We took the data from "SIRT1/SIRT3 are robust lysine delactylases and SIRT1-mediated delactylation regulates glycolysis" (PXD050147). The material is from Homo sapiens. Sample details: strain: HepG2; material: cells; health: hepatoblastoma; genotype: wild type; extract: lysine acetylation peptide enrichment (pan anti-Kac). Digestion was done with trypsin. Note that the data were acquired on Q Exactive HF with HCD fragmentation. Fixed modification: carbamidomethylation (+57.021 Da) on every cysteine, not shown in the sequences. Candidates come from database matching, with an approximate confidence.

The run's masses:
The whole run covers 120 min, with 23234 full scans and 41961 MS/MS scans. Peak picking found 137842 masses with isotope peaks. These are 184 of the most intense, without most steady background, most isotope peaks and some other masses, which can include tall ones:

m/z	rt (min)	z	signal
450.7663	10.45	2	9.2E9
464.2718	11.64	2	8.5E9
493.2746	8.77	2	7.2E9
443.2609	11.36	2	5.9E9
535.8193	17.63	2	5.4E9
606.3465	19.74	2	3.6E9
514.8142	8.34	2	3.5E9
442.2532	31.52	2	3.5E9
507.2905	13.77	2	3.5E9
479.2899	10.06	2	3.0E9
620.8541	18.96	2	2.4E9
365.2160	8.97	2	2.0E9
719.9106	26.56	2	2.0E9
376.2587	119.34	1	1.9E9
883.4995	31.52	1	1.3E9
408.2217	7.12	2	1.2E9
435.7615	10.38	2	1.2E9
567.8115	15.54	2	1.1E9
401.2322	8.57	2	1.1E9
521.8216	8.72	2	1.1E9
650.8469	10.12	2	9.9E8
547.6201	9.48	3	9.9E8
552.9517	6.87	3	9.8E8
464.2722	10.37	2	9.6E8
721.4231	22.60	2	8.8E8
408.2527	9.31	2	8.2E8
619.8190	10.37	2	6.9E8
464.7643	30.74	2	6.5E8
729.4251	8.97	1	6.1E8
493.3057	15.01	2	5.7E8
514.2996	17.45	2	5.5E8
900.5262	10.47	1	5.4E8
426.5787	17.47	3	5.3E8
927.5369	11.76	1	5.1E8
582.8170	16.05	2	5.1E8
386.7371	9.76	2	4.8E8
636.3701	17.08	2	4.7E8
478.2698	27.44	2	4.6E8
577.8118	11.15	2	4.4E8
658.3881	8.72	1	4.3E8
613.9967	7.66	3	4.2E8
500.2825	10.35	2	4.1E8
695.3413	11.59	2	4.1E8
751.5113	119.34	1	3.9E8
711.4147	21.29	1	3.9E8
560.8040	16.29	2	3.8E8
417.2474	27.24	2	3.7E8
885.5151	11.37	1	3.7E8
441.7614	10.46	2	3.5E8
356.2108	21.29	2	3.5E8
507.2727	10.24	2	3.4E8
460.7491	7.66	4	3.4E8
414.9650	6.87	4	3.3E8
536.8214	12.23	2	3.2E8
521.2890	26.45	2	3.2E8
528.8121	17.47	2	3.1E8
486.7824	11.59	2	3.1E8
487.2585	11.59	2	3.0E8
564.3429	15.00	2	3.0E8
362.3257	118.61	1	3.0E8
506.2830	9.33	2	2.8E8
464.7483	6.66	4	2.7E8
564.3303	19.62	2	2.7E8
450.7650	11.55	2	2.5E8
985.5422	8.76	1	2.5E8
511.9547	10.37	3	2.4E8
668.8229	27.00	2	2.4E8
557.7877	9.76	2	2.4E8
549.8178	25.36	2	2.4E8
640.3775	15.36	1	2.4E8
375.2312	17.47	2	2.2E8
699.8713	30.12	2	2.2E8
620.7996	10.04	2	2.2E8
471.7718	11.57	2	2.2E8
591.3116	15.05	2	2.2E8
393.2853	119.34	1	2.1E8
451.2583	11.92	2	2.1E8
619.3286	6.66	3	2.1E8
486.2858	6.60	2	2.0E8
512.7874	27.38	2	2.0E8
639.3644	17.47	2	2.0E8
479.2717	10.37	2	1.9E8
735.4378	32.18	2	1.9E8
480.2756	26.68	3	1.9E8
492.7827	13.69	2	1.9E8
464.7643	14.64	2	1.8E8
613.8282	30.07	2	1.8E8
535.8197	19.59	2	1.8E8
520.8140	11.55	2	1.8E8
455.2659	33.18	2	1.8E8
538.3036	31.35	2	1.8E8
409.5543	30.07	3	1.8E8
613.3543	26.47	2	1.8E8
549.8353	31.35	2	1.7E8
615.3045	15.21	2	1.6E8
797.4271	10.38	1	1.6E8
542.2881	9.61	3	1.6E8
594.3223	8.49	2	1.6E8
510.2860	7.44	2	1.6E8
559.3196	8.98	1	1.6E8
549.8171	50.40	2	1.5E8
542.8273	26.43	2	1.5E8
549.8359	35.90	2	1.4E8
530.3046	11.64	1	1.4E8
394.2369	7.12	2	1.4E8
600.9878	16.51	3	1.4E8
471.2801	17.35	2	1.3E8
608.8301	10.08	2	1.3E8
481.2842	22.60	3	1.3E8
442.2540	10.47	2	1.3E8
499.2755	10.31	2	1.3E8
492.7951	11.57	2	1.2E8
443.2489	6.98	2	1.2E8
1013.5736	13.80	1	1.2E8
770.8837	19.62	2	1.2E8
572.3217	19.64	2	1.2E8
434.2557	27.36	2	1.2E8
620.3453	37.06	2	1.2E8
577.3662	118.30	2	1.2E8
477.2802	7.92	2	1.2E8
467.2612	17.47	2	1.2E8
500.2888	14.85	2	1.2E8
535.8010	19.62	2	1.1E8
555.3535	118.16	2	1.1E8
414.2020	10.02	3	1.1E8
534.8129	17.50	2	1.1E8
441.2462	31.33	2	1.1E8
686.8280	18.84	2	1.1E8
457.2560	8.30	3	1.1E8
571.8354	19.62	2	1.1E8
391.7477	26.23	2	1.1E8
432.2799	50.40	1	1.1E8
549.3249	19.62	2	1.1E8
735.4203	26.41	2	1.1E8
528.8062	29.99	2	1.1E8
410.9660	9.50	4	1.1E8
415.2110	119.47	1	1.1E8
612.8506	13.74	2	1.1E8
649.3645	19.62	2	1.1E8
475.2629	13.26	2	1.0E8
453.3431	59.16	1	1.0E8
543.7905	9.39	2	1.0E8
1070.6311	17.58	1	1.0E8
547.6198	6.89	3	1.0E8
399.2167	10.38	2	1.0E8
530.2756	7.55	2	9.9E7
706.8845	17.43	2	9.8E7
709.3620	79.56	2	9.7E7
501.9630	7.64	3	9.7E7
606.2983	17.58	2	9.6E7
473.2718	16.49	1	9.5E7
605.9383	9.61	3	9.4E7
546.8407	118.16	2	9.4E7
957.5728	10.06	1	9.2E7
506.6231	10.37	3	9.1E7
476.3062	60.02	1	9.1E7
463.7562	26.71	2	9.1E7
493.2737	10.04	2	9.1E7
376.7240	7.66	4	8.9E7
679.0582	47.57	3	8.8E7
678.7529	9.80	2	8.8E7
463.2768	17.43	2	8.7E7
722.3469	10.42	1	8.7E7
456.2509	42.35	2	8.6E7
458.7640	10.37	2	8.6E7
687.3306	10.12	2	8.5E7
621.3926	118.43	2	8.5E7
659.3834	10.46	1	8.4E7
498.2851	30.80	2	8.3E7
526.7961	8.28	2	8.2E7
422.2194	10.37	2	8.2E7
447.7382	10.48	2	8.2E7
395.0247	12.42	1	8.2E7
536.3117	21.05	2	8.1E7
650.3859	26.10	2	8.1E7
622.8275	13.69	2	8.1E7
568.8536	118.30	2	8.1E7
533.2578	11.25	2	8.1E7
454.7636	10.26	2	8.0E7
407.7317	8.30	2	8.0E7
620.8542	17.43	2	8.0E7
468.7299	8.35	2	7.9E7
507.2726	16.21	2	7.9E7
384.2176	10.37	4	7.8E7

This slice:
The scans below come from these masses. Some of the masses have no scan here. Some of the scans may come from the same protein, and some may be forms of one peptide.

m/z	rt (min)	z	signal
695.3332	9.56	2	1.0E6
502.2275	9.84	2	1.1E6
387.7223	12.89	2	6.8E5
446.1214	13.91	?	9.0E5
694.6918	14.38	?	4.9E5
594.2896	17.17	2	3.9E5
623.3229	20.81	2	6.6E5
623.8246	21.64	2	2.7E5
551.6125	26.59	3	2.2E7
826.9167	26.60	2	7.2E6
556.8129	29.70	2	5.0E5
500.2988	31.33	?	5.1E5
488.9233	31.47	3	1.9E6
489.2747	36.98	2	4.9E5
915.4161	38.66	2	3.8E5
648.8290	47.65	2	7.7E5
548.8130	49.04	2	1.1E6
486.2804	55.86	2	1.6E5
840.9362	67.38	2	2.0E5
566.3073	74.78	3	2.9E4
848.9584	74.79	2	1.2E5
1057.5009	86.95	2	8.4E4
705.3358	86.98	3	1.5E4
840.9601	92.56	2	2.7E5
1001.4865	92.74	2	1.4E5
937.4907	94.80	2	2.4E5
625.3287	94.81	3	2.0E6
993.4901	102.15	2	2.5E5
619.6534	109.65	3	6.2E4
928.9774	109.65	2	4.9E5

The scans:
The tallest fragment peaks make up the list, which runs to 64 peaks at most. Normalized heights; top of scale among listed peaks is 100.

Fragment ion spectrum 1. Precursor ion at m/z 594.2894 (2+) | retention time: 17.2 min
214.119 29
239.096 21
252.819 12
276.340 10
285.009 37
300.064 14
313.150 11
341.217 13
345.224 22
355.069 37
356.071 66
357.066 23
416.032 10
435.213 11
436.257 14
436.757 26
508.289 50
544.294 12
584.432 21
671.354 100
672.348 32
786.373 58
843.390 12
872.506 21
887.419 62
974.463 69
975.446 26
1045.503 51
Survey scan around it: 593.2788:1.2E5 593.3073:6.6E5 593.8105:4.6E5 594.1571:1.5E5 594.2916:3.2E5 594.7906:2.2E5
First choice: AAASTDYYK(ac)R, high
Protein: Pyruvate dehydrogenase E1 component subunit alpha, somatic form, mitochondrial (PDHA1, P08559)
Fragment ions:
y2: 345.224
y3: 508.289
y4: 671.354
y5: 786.373
y6: 887.419
y7: 974.463
y8: 1045.503
b3: 214.119
y6-H2O++: 435.213

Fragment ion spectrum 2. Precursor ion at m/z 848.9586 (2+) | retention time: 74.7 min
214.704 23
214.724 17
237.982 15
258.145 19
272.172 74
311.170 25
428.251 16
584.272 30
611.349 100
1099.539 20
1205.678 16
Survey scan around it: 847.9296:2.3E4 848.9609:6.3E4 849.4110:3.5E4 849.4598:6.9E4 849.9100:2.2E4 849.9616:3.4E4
First choice: AVSAVK(ac)NM(ox)NLPEIPR, fairly high
Protein: AP-3 complex subunit sigma-1 (AP3S1, Q92572)
Fragment ions:
y2: 272.172
y5: 611.349
b3: 258.145
b5: 428.251
b4-H2O: 311.170

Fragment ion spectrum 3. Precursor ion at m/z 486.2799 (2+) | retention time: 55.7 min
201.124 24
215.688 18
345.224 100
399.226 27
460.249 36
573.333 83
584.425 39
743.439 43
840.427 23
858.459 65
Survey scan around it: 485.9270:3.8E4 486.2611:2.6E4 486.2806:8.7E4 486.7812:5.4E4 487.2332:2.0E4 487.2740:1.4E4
First choice: LDK(ac)LDGLR, high
Protein: YLP motif-containing protein 1 (YLPM1, P49750)
Fragment ions:
y3: 345.224
y4: 460.249
y5: 573.333
y6: 743.439
y7: 858.459
b3: 399.226
a2: 201.124

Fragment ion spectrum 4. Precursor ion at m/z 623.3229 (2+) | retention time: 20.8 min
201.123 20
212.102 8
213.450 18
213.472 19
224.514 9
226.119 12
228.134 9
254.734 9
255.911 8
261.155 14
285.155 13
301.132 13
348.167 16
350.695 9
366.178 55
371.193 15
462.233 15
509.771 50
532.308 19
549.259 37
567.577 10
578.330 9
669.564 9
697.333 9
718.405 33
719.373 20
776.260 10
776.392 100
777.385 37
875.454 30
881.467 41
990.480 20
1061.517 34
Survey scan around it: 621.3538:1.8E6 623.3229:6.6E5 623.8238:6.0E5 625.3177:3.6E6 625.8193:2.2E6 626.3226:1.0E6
First choice: LAADVGK(ac)SGTER, high
Protein: ADP/ATP translocase 3 (SLC25A6, P12236)
Fragment ions:
y4: 462.233
y5: 549.259
y6: 719.373
y7: 776.392
y8: 875.454
y9: 990.480
y10: 1061.517
b4: 371.193

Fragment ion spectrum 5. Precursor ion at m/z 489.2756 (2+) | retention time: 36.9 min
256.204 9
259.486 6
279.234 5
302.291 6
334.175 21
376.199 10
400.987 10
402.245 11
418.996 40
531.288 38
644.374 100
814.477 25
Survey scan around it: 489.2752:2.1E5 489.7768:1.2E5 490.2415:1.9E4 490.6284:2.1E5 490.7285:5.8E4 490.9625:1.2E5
First choice: YK(ac)IENIR, high
Protein: Ubiquitin carboxyl-terminal hydrolase isozyme L5 (UCHL5, Q9Y5K5)
Fragment ions:
y3: 402.245
y4: 531.288
y5: 644.374
y6: 814.477
b2: 334.175

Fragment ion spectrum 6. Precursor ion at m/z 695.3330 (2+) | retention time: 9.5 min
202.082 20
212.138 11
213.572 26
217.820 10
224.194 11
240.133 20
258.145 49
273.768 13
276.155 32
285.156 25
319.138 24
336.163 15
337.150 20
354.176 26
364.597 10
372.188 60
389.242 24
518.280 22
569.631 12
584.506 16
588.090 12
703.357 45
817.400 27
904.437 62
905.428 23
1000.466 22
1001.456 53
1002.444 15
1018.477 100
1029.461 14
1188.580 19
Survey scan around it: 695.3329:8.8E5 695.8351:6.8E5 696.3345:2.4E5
First choice: NSK(ac)NSNGQELEK, high
Protein: E3 ubiquitin-protein ligase HUWE1 (HUWE1, Q7Z6Z7)
Fragment ions:
y2: 276.155
y3: 389.242
y4: 518.280
y6: 703.357
y7: 817.400
y8: 904.437
y9: 1018.477
y10: 1188.580
b2: 202.082
b3: 372.188
y2-H2O: 258.145
y9-H2O: 1000.466
y9-NH3: 1001.456
b3-H2O: 354.176
int K(ac)N: 285.156

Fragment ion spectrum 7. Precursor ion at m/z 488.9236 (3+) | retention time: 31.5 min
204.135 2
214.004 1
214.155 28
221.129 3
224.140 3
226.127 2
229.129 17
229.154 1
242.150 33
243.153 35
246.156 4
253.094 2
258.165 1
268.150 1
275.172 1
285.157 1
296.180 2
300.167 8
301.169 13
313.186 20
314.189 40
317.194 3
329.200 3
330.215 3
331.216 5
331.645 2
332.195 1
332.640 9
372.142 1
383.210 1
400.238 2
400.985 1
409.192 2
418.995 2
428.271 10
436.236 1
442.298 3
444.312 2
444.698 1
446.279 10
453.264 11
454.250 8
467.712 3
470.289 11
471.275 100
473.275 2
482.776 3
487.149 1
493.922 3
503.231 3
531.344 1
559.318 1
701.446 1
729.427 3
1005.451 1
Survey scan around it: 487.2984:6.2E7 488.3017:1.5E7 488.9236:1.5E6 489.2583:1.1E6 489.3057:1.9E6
First choice: STHDHWK(ac)ALVTK, fairly high
Protein: Inorganic pyrophosphatase (PPA1, Q15181)
Fragment ions:
y5: 531.344
y6: 701.446
b7++: 467.712
b8: 1005.451
b8++: 503.231
y4-H2O: 442.298

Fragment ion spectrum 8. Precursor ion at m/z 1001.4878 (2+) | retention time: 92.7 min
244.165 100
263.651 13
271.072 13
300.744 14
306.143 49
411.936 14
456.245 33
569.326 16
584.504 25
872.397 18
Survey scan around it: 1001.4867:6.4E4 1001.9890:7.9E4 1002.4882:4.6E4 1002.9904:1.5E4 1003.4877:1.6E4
First choice: AAYFGVYDTAK(ac)GM(ox)LPDPK, low
Protein: ADP/ATP translocase 3 (SLC25A6, P12236) (or a close relative), if the peptide is right
Fragment ions:
y2: 244.165
y4: 456.245
y5: 569.326
b3: 306.143

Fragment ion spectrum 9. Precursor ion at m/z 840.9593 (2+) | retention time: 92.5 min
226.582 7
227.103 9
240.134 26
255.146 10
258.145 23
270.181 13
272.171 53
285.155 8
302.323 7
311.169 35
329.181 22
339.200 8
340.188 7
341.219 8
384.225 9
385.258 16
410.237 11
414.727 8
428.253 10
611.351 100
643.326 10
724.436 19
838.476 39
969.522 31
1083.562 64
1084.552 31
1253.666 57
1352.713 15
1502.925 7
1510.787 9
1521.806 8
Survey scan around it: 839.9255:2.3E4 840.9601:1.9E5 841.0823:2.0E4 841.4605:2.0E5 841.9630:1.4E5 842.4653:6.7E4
Against scan 2, this peptide measures about 16.00 Da lighter. The peaks in common include that scan's b3, b5, y2 and y5.
First choice: AVSAVK(ac)NMNLPEIPR, high
Protein: AP-3 complex subunit sigma-1 (AP3S1, Q92572)
Fragment ions:
y2: 272.171
y3: 385.258
y5: 611.351
y6: 724.436
y7: 838.476
y8: 969.522
y9: 1083.562
y10: 1253.666
y13: 1510.787
b3: 258.145
b4: 329.181
b5: 428.253
y2-NH3: 255.146
b3-H2O: 240.134
b4-H2O: 311.169
b5-H2O: 410.237
int PE: 227.103
int VK(ac): 270.181
int K(ac)N: 285.155
int LPE: 340.188
int AVK(ac): 341.219
int VK(ac)N: 384.225

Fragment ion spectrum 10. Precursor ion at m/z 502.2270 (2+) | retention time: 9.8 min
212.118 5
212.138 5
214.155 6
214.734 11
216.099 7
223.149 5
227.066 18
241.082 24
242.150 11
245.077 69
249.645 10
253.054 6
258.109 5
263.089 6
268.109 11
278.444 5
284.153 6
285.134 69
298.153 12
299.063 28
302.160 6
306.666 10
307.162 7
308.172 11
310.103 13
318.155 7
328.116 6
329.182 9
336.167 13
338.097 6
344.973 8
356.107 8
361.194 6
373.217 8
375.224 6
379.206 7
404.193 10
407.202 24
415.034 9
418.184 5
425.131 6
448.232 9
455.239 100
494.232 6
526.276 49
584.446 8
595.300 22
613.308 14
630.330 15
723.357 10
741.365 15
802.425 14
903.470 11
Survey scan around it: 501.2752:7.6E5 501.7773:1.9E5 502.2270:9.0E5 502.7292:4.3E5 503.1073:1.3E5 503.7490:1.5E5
First choice: FHK(ac)ASQED, fairly high
Protein: Nucleolar protein 56 (NOP56, O00567)
Fragment ions:
y2: 263.089
b2: 285.134
b3: 455.239
b4: 526.276
b5: 613.308
b6: 741.365
y2-H2O: 245.077
b5-H2O: 595.300
b5-H2O++: 298.153
b6-H2O: 723.357
int K(ac)A-CO: 214.155
int SQ: 216.099
int K(ac)A: 242.150
int QE: 258.109
int HK(ac): 308.172
int K(ac)AS: 329.182
int HK(ac)A: 379.206

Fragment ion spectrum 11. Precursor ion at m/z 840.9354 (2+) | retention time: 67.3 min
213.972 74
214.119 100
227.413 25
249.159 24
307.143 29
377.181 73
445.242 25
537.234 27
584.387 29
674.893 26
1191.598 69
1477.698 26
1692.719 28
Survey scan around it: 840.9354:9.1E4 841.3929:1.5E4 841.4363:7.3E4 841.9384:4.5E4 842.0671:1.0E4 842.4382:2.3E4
First choice: VNYIGTK(ac)NVIETCK, fairly high
Protein: Sterol-4-alpha-carboxylate 3-dehydrogenase, decarboxylating (NSDHL, Q15738)
Fragment ions:
y2: 307.143
y4: 537.234
y10: 1191.598
b2: 214.119
b3: 377.181

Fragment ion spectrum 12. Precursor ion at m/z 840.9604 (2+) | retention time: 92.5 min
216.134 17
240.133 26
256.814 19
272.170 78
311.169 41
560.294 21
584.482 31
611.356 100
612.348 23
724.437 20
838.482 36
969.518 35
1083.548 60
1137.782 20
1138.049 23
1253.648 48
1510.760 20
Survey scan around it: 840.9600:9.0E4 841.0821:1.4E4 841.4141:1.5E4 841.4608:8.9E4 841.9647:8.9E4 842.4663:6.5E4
The same precursor as scan 9 and at about the same time. Recurring here: that scan's y2, y5, y6, y7, y8, y9 and y10.
First choice: AVSAVK(ac)NMNLPEIPR, high
Protein: AP-3 complex subunit sigma-1 (AP3S1, Q92572)
Fragment ions:
y2: 272.170
y5: 611.356
y6: 724.437
y7: 838.482
y8: 969.518
y9: 1083.548
y10: 1253.648
b3-H2O: 240.133
b4-H2O: 311.169

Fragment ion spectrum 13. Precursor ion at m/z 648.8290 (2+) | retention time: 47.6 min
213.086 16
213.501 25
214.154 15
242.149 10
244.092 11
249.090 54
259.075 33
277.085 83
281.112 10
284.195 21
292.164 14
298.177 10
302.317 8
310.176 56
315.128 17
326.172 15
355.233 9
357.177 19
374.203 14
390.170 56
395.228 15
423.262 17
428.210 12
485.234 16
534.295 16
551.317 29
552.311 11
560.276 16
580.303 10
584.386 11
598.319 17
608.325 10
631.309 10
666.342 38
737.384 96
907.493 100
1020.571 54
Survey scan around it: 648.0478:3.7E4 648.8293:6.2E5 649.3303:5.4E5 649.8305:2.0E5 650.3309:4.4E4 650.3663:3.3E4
First choice: M(ox)ELK(ac)ADQLYK, high
Protein: Pyruvate dehydrogenase E1 component subunit alpha, somatic form, mitochondrial (PDHA1, P08559) (or a close relative)
Fragment ions:
y2: 310.176
y3: 423.262
y4: 551.317
y5: 666.342
y6: 737.384
y7: 907.493
y8: 1020.571
b2: 277.085
b3: 390.170
b4: 560.276
b5: 631.309
y2-H2O: 292.164
y4-NH3: 534.295
b2-CH4SO: 213.086
b2-H2O: 259.075
b3-CH4SO: 326.172
b8-H2O++: 485.234
a2: 249.090
int K(ac)A-CO: 214.154
int K(ac)A: 242.149
int DQ: 244.092
int LK(ac): 284.195
int ADQ: 315.128
int LK(ac)A: 355.233
int K(ac)AD: 357.177
int ADQL: 428.210

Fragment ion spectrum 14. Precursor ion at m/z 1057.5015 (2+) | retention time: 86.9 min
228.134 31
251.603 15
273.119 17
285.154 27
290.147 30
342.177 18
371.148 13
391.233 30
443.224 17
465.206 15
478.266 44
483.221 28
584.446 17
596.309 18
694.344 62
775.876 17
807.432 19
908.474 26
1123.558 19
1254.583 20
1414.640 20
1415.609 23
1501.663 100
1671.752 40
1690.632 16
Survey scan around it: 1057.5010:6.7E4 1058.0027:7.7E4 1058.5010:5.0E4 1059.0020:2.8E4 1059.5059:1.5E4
First choice: TNGK(ac)GISCMNTTLSESPFK, high
Protein: Inorganic pyrophosphatase (PPA1, Q15181)
Fragment ions:
y3: 391.233
y4: 478.266
y6: 694.344
y7: 807.432
y8: 908.474
y10: 1123.558
y11: 1254.583
y12: 1414.640
y13: 1501.663
y15: 1671.752
b3: 273.119
b4: 443.224
b5-NH3: 483.221
b6-NH3: 596.309
int GK(ac): 228.134
int GK(ac)G: 285.154
int NGK(ac): 342.177

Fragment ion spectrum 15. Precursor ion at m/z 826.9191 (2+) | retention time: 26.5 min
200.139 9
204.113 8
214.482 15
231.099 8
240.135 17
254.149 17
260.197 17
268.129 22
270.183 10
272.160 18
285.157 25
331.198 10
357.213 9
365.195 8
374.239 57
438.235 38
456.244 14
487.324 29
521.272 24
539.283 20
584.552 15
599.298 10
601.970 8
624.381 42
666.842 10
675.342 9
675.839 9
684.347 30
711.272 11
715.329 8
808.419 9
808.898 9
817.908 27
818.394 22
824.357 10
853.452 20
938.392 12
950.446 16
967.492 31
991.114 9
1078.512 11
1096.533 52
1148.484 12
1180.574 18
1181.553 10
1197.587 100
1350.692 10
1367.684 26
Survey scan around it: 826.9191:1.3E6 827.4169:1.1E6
First choice: EGVK(ac)TENNDHINLK, high
Protein: Small ubiquitin-related modifier 2 (SUMO2, P61956)
Fragment ions:
y2: 260.197
y3: 374.239
y4: 487.324
y5: 624.381
y7: 853.452
y8: 967.492
y9: 1096.533
y10: 1197.587
y10++: 599.298
y11: 1367.684
y11++: 684.347
b4: 456.244
y3-NH3: 357.213
y9-H2O: 1078.512
y11-H2O++: 675.342
y11-NH3++: 675.839
b3-H2O: 268.129
b4-H2O: 438.235
b5-H2O: 539.283
b10-H2O: 1148.484
parent-H2O++: 817.908
parent-NH3++: 818.394
int TE: 231.099
int K(ac)T-H2O: 254.149
int VK(ac): 270.183
int K(ac)T: 272.160
int HIN: 365.195

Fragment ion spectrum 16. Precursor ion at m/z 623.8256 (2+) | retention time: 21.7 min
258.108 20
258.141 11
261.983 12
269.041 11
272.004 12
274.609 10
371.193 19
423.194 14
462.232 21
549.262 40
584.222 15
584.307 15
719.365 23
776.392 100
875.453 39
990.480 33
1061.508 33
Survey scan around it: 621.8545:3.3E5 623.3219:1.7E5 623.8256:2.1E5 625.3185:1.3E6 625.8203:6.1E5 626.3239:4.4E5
First choice: LAADVGK(ac)SGTER isolated at M+1, high
Protein: ADP/ATP translocase 3 (SLC25A6, P12236)
Fragment ions:
y4: 462.232
y5: 549.262
y6: 719.365
y7: 776.392
y8: 875.453
y9: 990.480
y10: 1061.508
b4: 371.193
int AAD: 258.108

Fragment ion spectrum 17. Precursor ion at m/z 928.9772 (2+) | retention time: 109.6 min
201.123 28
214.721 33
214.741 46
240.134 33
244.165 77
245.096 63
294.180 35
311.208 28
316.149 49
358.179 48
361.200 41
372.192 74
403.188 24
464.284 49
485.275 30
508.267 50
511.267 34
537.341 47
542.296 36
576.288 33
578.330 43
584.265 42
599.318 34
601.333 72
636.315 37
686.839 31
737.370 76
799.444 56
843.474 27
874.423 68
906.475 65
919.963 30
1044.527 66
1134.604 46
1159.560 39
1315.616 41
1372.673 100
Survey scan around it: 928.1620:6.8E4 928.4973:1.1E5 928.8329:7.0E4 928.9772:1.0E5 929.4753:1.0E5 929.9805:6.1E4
First choice: (pyro)-QIFLGGVDK(ac)HTQFWR, high
Protein: ADP/ATP translocase 3 (SLC25A6, P12236)
Fragment ions:
y2: 361.200
y3: 508.267
y4: 636.315
y5: 737.370
y6: 874.423
y7: 1044.527
y8: 1159.560
y11: 1372.673
y11++: 686.839
b3: 372.192
b4: 485.275
b5: 542.296
b6: 599.318
parent-H2O++: 919.963

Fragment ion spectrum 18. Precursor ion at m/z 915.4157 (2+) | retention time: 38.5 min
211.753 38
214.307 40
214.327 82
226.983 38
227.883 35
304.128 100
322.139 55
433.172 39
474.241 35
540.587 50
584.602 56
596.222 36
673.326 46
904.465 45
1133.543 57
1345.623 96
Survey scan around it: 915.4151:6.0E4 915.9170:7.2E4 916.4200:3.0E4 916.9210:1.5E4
First choice: SSFYPDGGDQETAK(ac)TGK, low; else SSFYPDGGDQETAKTGK(ac), very low
Protein: Bcl-2-associated transcription factor 1 (BCLAF1, Q9NYF8)
Fragment ions for the first candidate:
y8: 904.465
y11: 1133.543
y13: 1345.623
b3: 322.139
b3-H2O: 304.128
int YPDG: 433.172

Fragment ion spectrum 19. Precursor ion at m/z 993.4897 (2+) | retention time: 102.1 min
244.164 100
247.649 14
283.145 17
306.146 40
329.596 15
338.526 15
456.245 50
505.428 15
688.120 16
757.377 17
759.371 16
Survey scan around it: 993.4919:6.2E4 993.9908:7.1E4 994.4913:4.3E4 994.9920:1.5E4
First choice: AAYFGVYDTAK(ac)GMLPDPK, low
Protein: ADP/ATP translocase 3 (SLC25A6, P12236) (or a close relative), if the peptide is right
Fragment ions:
y2: 244.164
y4: 456.245
y7: 757.377
b3: 306.146

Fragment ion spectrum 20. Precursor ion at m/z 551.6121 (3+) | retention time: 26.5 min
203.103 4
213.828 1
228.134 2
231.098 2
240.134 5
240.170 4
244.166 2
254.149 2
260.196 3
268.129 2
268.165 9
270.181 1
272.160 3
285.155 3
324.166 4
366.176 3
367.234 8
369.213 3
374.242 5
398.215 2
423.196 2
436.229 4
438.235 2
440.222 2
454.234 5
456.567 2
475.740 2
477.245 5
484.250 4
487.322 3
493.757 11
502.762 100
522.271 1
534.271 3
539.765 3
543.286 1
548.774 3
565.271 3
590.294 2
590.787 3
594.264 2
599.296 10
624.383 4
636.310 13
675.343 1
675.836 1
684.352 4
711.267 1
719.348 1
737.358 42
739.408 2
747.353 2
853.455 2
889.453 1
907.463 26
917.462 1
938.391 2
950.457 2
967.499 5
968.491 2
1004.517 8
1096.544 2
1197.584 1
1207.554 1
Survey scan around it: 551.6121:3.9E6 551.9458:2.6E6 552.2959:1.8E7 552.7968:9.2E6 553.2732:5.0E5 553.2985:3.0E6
Same neutral mass as scan 15, at another charge and at about the same time. The peaks in common include that scan's y4, y5, y7, y8, y9, y10, y10++ and y11++.
First choice: EGVK(ac)TENNDHINLK, high
Protein: Small ubiquitin-related modifier 2 (SUMO2, P61956)
Fragment ions:
y2: 260.196
y3: 374.242
y4: 487.322
y4++: 244.166
y5: 624.383
y6: 739.408
y7: 853.455
y8: 967.499
y8++: 484.250
y9: 1096.544
y9++: 548.774
y10: 1197.584
y10++: 599.296
y11++: 684.352
y11+++: 456.567
y8-NH3: 950.457
y8-NH3++: 475.740
y9-H2O++: 539.765
y10-H2O++: 590.294
y10-NH3++: 590.787
y11-H2O++: 675.343
y11-NH3++: 675.836
b3-H2O: 268.129
b4-H2O: 438.235

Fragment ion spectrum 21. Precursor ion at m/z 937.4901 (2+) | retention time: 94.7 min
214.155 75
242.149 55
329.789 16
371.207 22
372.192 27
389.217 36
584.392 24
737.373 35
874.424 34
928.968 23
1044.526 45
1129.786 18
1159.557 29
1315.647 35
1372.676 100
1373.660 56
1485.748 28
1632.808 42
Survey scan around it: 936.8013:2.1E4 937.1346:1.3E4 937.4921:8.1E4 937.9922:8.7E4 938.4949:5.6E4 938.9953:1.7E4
Relative to scan 17, the neutral mass is about 17.03 Da heavier. Shared peaks include scan 17's y5, y6, y7, y8 and y11. Shifted by that mass: that scan's b3 to 389.217.
First choice: QIFLGGVDK(ac)HTQFWR, high
Protein: ADP/ATP translocase 3 (SLC25A6, P12236)
Fragment ions:
y5: 737.373
y6: 874.424
y7: 1044.526
y8: 1159.557
y10: 1315.647
y11: 1372.676
y12: 1485.748
y13: 1632.808
b2: 242.149
b3: 389.217
b3-H2O: 371.207
b3-NH3: 372.192
a2: 214.155
parent-NH3++: 928.968

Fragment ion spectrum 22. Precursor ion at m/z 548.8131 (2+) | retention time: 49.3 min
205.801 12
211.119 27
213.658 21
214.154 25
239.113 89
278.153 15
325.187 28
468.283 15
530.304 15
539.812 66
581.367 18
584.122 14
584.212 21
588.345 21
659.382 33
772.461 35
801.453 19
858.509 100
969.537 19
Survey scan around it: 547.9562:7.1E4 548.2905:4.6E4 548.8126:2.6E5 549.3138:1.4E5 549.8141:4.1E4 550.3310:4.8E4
First choice: HTPLSK(ac)LMK, fairly high
Protein: Small ubiquitin-related modifier 2 (SUMO2, P61956) (or a close relative)
Fragment ions:
y2: 278.153
y7: 858.509
b2: 239.113
b7-H2O: 801.453
a2: 211.119
parent-H2O++: 539.812
int PLSK(ac): 468.283
int PLSK(ac)L: 581.367

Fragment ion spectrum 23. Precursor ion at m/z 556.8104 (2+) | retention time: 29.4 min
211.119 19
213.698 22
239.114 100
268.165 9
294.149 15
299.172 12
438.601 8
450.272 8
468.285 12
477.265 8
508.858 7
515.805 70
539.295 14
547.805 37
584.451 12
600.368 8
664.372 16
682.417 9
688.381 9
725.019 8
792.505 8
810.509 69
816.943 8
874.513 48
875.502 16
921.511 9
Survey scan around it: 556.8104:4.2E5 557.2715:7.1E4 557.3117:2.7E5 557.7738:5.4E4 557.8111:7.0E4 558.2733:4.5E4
Compared with scan 22, this peptide measures about 15.99 Da heavier. The peaks in common include that scan's b2. Shifted by that mass: scan 22's y2 to 294.149, y7 to 874.513.
First choice: HTPLSK(ac)LM(ox)K, fairly high
Protein: Small ubiquitin-related modifier 2 (SUMO2, P61956) (or a close relative)
Fragment ions:
y2: 294.149
y5: 664.372
y7: 874.513
b2: 239.114
y5-CH4SO: 600.368
y7-CH4SO: 810.509
b6-H2O: 688.381
a2: 211.119
parent-H2O++: 547.805
int PLSK(ac): 468.285

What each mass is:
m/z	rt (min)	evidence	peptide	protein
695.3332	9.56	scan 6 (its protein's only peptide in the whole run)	NSK(ac)NSNGQELEK	HUWE1 (rests on one peptide)
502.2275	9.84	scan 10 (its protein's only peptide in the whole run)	FHK(ac)ASQED	NOP56 (rests on one peptide)
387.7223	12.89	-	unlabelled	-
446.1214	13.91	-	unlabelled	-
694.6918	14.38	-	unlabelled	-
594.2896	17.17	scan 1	AAASTDYYK(ac)R	PDHA1
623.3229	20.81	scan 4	LAADVGK(ac)SGTER	SLC25A6
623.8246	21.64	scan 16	LAADVGK(ac)SGTER isolated at M+1	SLC25A6
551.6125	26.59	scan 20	EGVK(ac)TENNDHINLK	SUMO2
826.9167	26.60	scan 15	EGVK(ac)TENNDHINLK	SUMO2
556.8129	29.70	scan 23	HTPLSK(ac)LM(ox)K	SUMO2 (or a close relative)
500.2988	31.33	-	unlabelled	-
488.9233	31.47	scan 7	STHDHWK(ac)ALVTK	PPA1
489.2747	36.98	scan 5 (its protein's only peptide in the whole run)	YK(ac)IENIR	UCHL5 (rests on one peptide)
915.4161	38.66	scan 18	SSFYPDGGDQETAK(ac)TGK (site uncertain)	BCLAF1
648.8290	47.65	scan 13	M(ox)ELK(ac)ADQLYK	PDHA1 (or a close relative)
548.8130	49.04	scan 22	HTPLSK(ac)LMK	SUMO2 (or a close relative)
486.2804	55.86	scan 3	LDK(ac)LDGLR	YLPM1
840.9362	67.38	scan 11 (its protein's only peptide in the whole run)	VNYIGTK(ac)NVIETCK	NSDHL (rests on one peptide)
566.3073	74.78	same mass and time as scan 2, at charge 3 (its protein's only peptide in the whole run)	AVSAVK(ac)NM(ox)NLPEIPR	AP3S1 (rests on one peptide)
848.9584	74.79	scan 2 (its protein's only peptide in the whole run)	AVSAVK(ac)NM(ox)NLPEIPR	AP3S1 (rests on one peptide)
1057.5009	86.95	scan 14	TNGK(ac)GISCMNTTLSESPFK	PPA1
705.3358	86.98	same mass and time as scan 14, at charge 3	TNGK(ac)GISCMNTTLSESPFK	PPA1
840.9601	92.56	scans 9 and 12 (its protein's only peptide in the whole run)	AVSAVK(ac)NMNLPEIPR	AP3S1 (rests on one peptide)
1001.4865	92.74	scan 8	AAYFGVYDTAK(ac)GM(ox)LPDPK (uncertain)	SLC25A6 (or a close relative), if the peptide is right
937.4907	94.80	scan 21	QIFLGGVDK(ac)HTQFWR	SLC25A6
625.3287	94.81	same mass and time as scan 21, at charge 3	QIFLGGVDK(ac)HTQFWR	SLC25A6
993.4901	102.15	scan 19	AAYFGVYDTAK(ac)GMLPDPK (uncertain)	SLC25A6 (or a close relative), if the peptide is right
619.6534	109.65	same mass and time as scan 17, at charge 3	(pyro)-QIFLGGVDK(ac)HTQFWR	SLC25A6
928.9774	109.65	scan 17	(pyro)-QIFLGGVDK(ac)HTQFWR	SLC25A6

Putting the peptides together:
- Scans 1 and 13: 2 peptides of Pyruvate dehydrogenase E1 component subunit alpha, somatic form, mitochondrial (PDHA1, P08559). These scans cover residues 74-83 and 236-245 of its 390 residues. 1 of the peptides could also come from a close relative.
- Scans 4, 16, 17 and 21: 2 peptides of ADP/ATP translocase 3 (SLC25A6, P12236). These scans cover residues 97-111 and 141-152 of its 298 residues. Scans 8 and 19 may belong here too.
- Scans 7 and 14: 2 peptides of Inorganic pyrophosphatase (PPA1, Q15181). These scans cover residues 222-233 and 235-253 of its 289 residues.
- Scans 15, 20, 22 and 23: 2 peptides of Small ubiquitin-related modifier 2 (SUMO2, P61956). These scans cover residues 8-21 and 37-45 of its 95 residues. 1 of the peptides could also come from a close relative.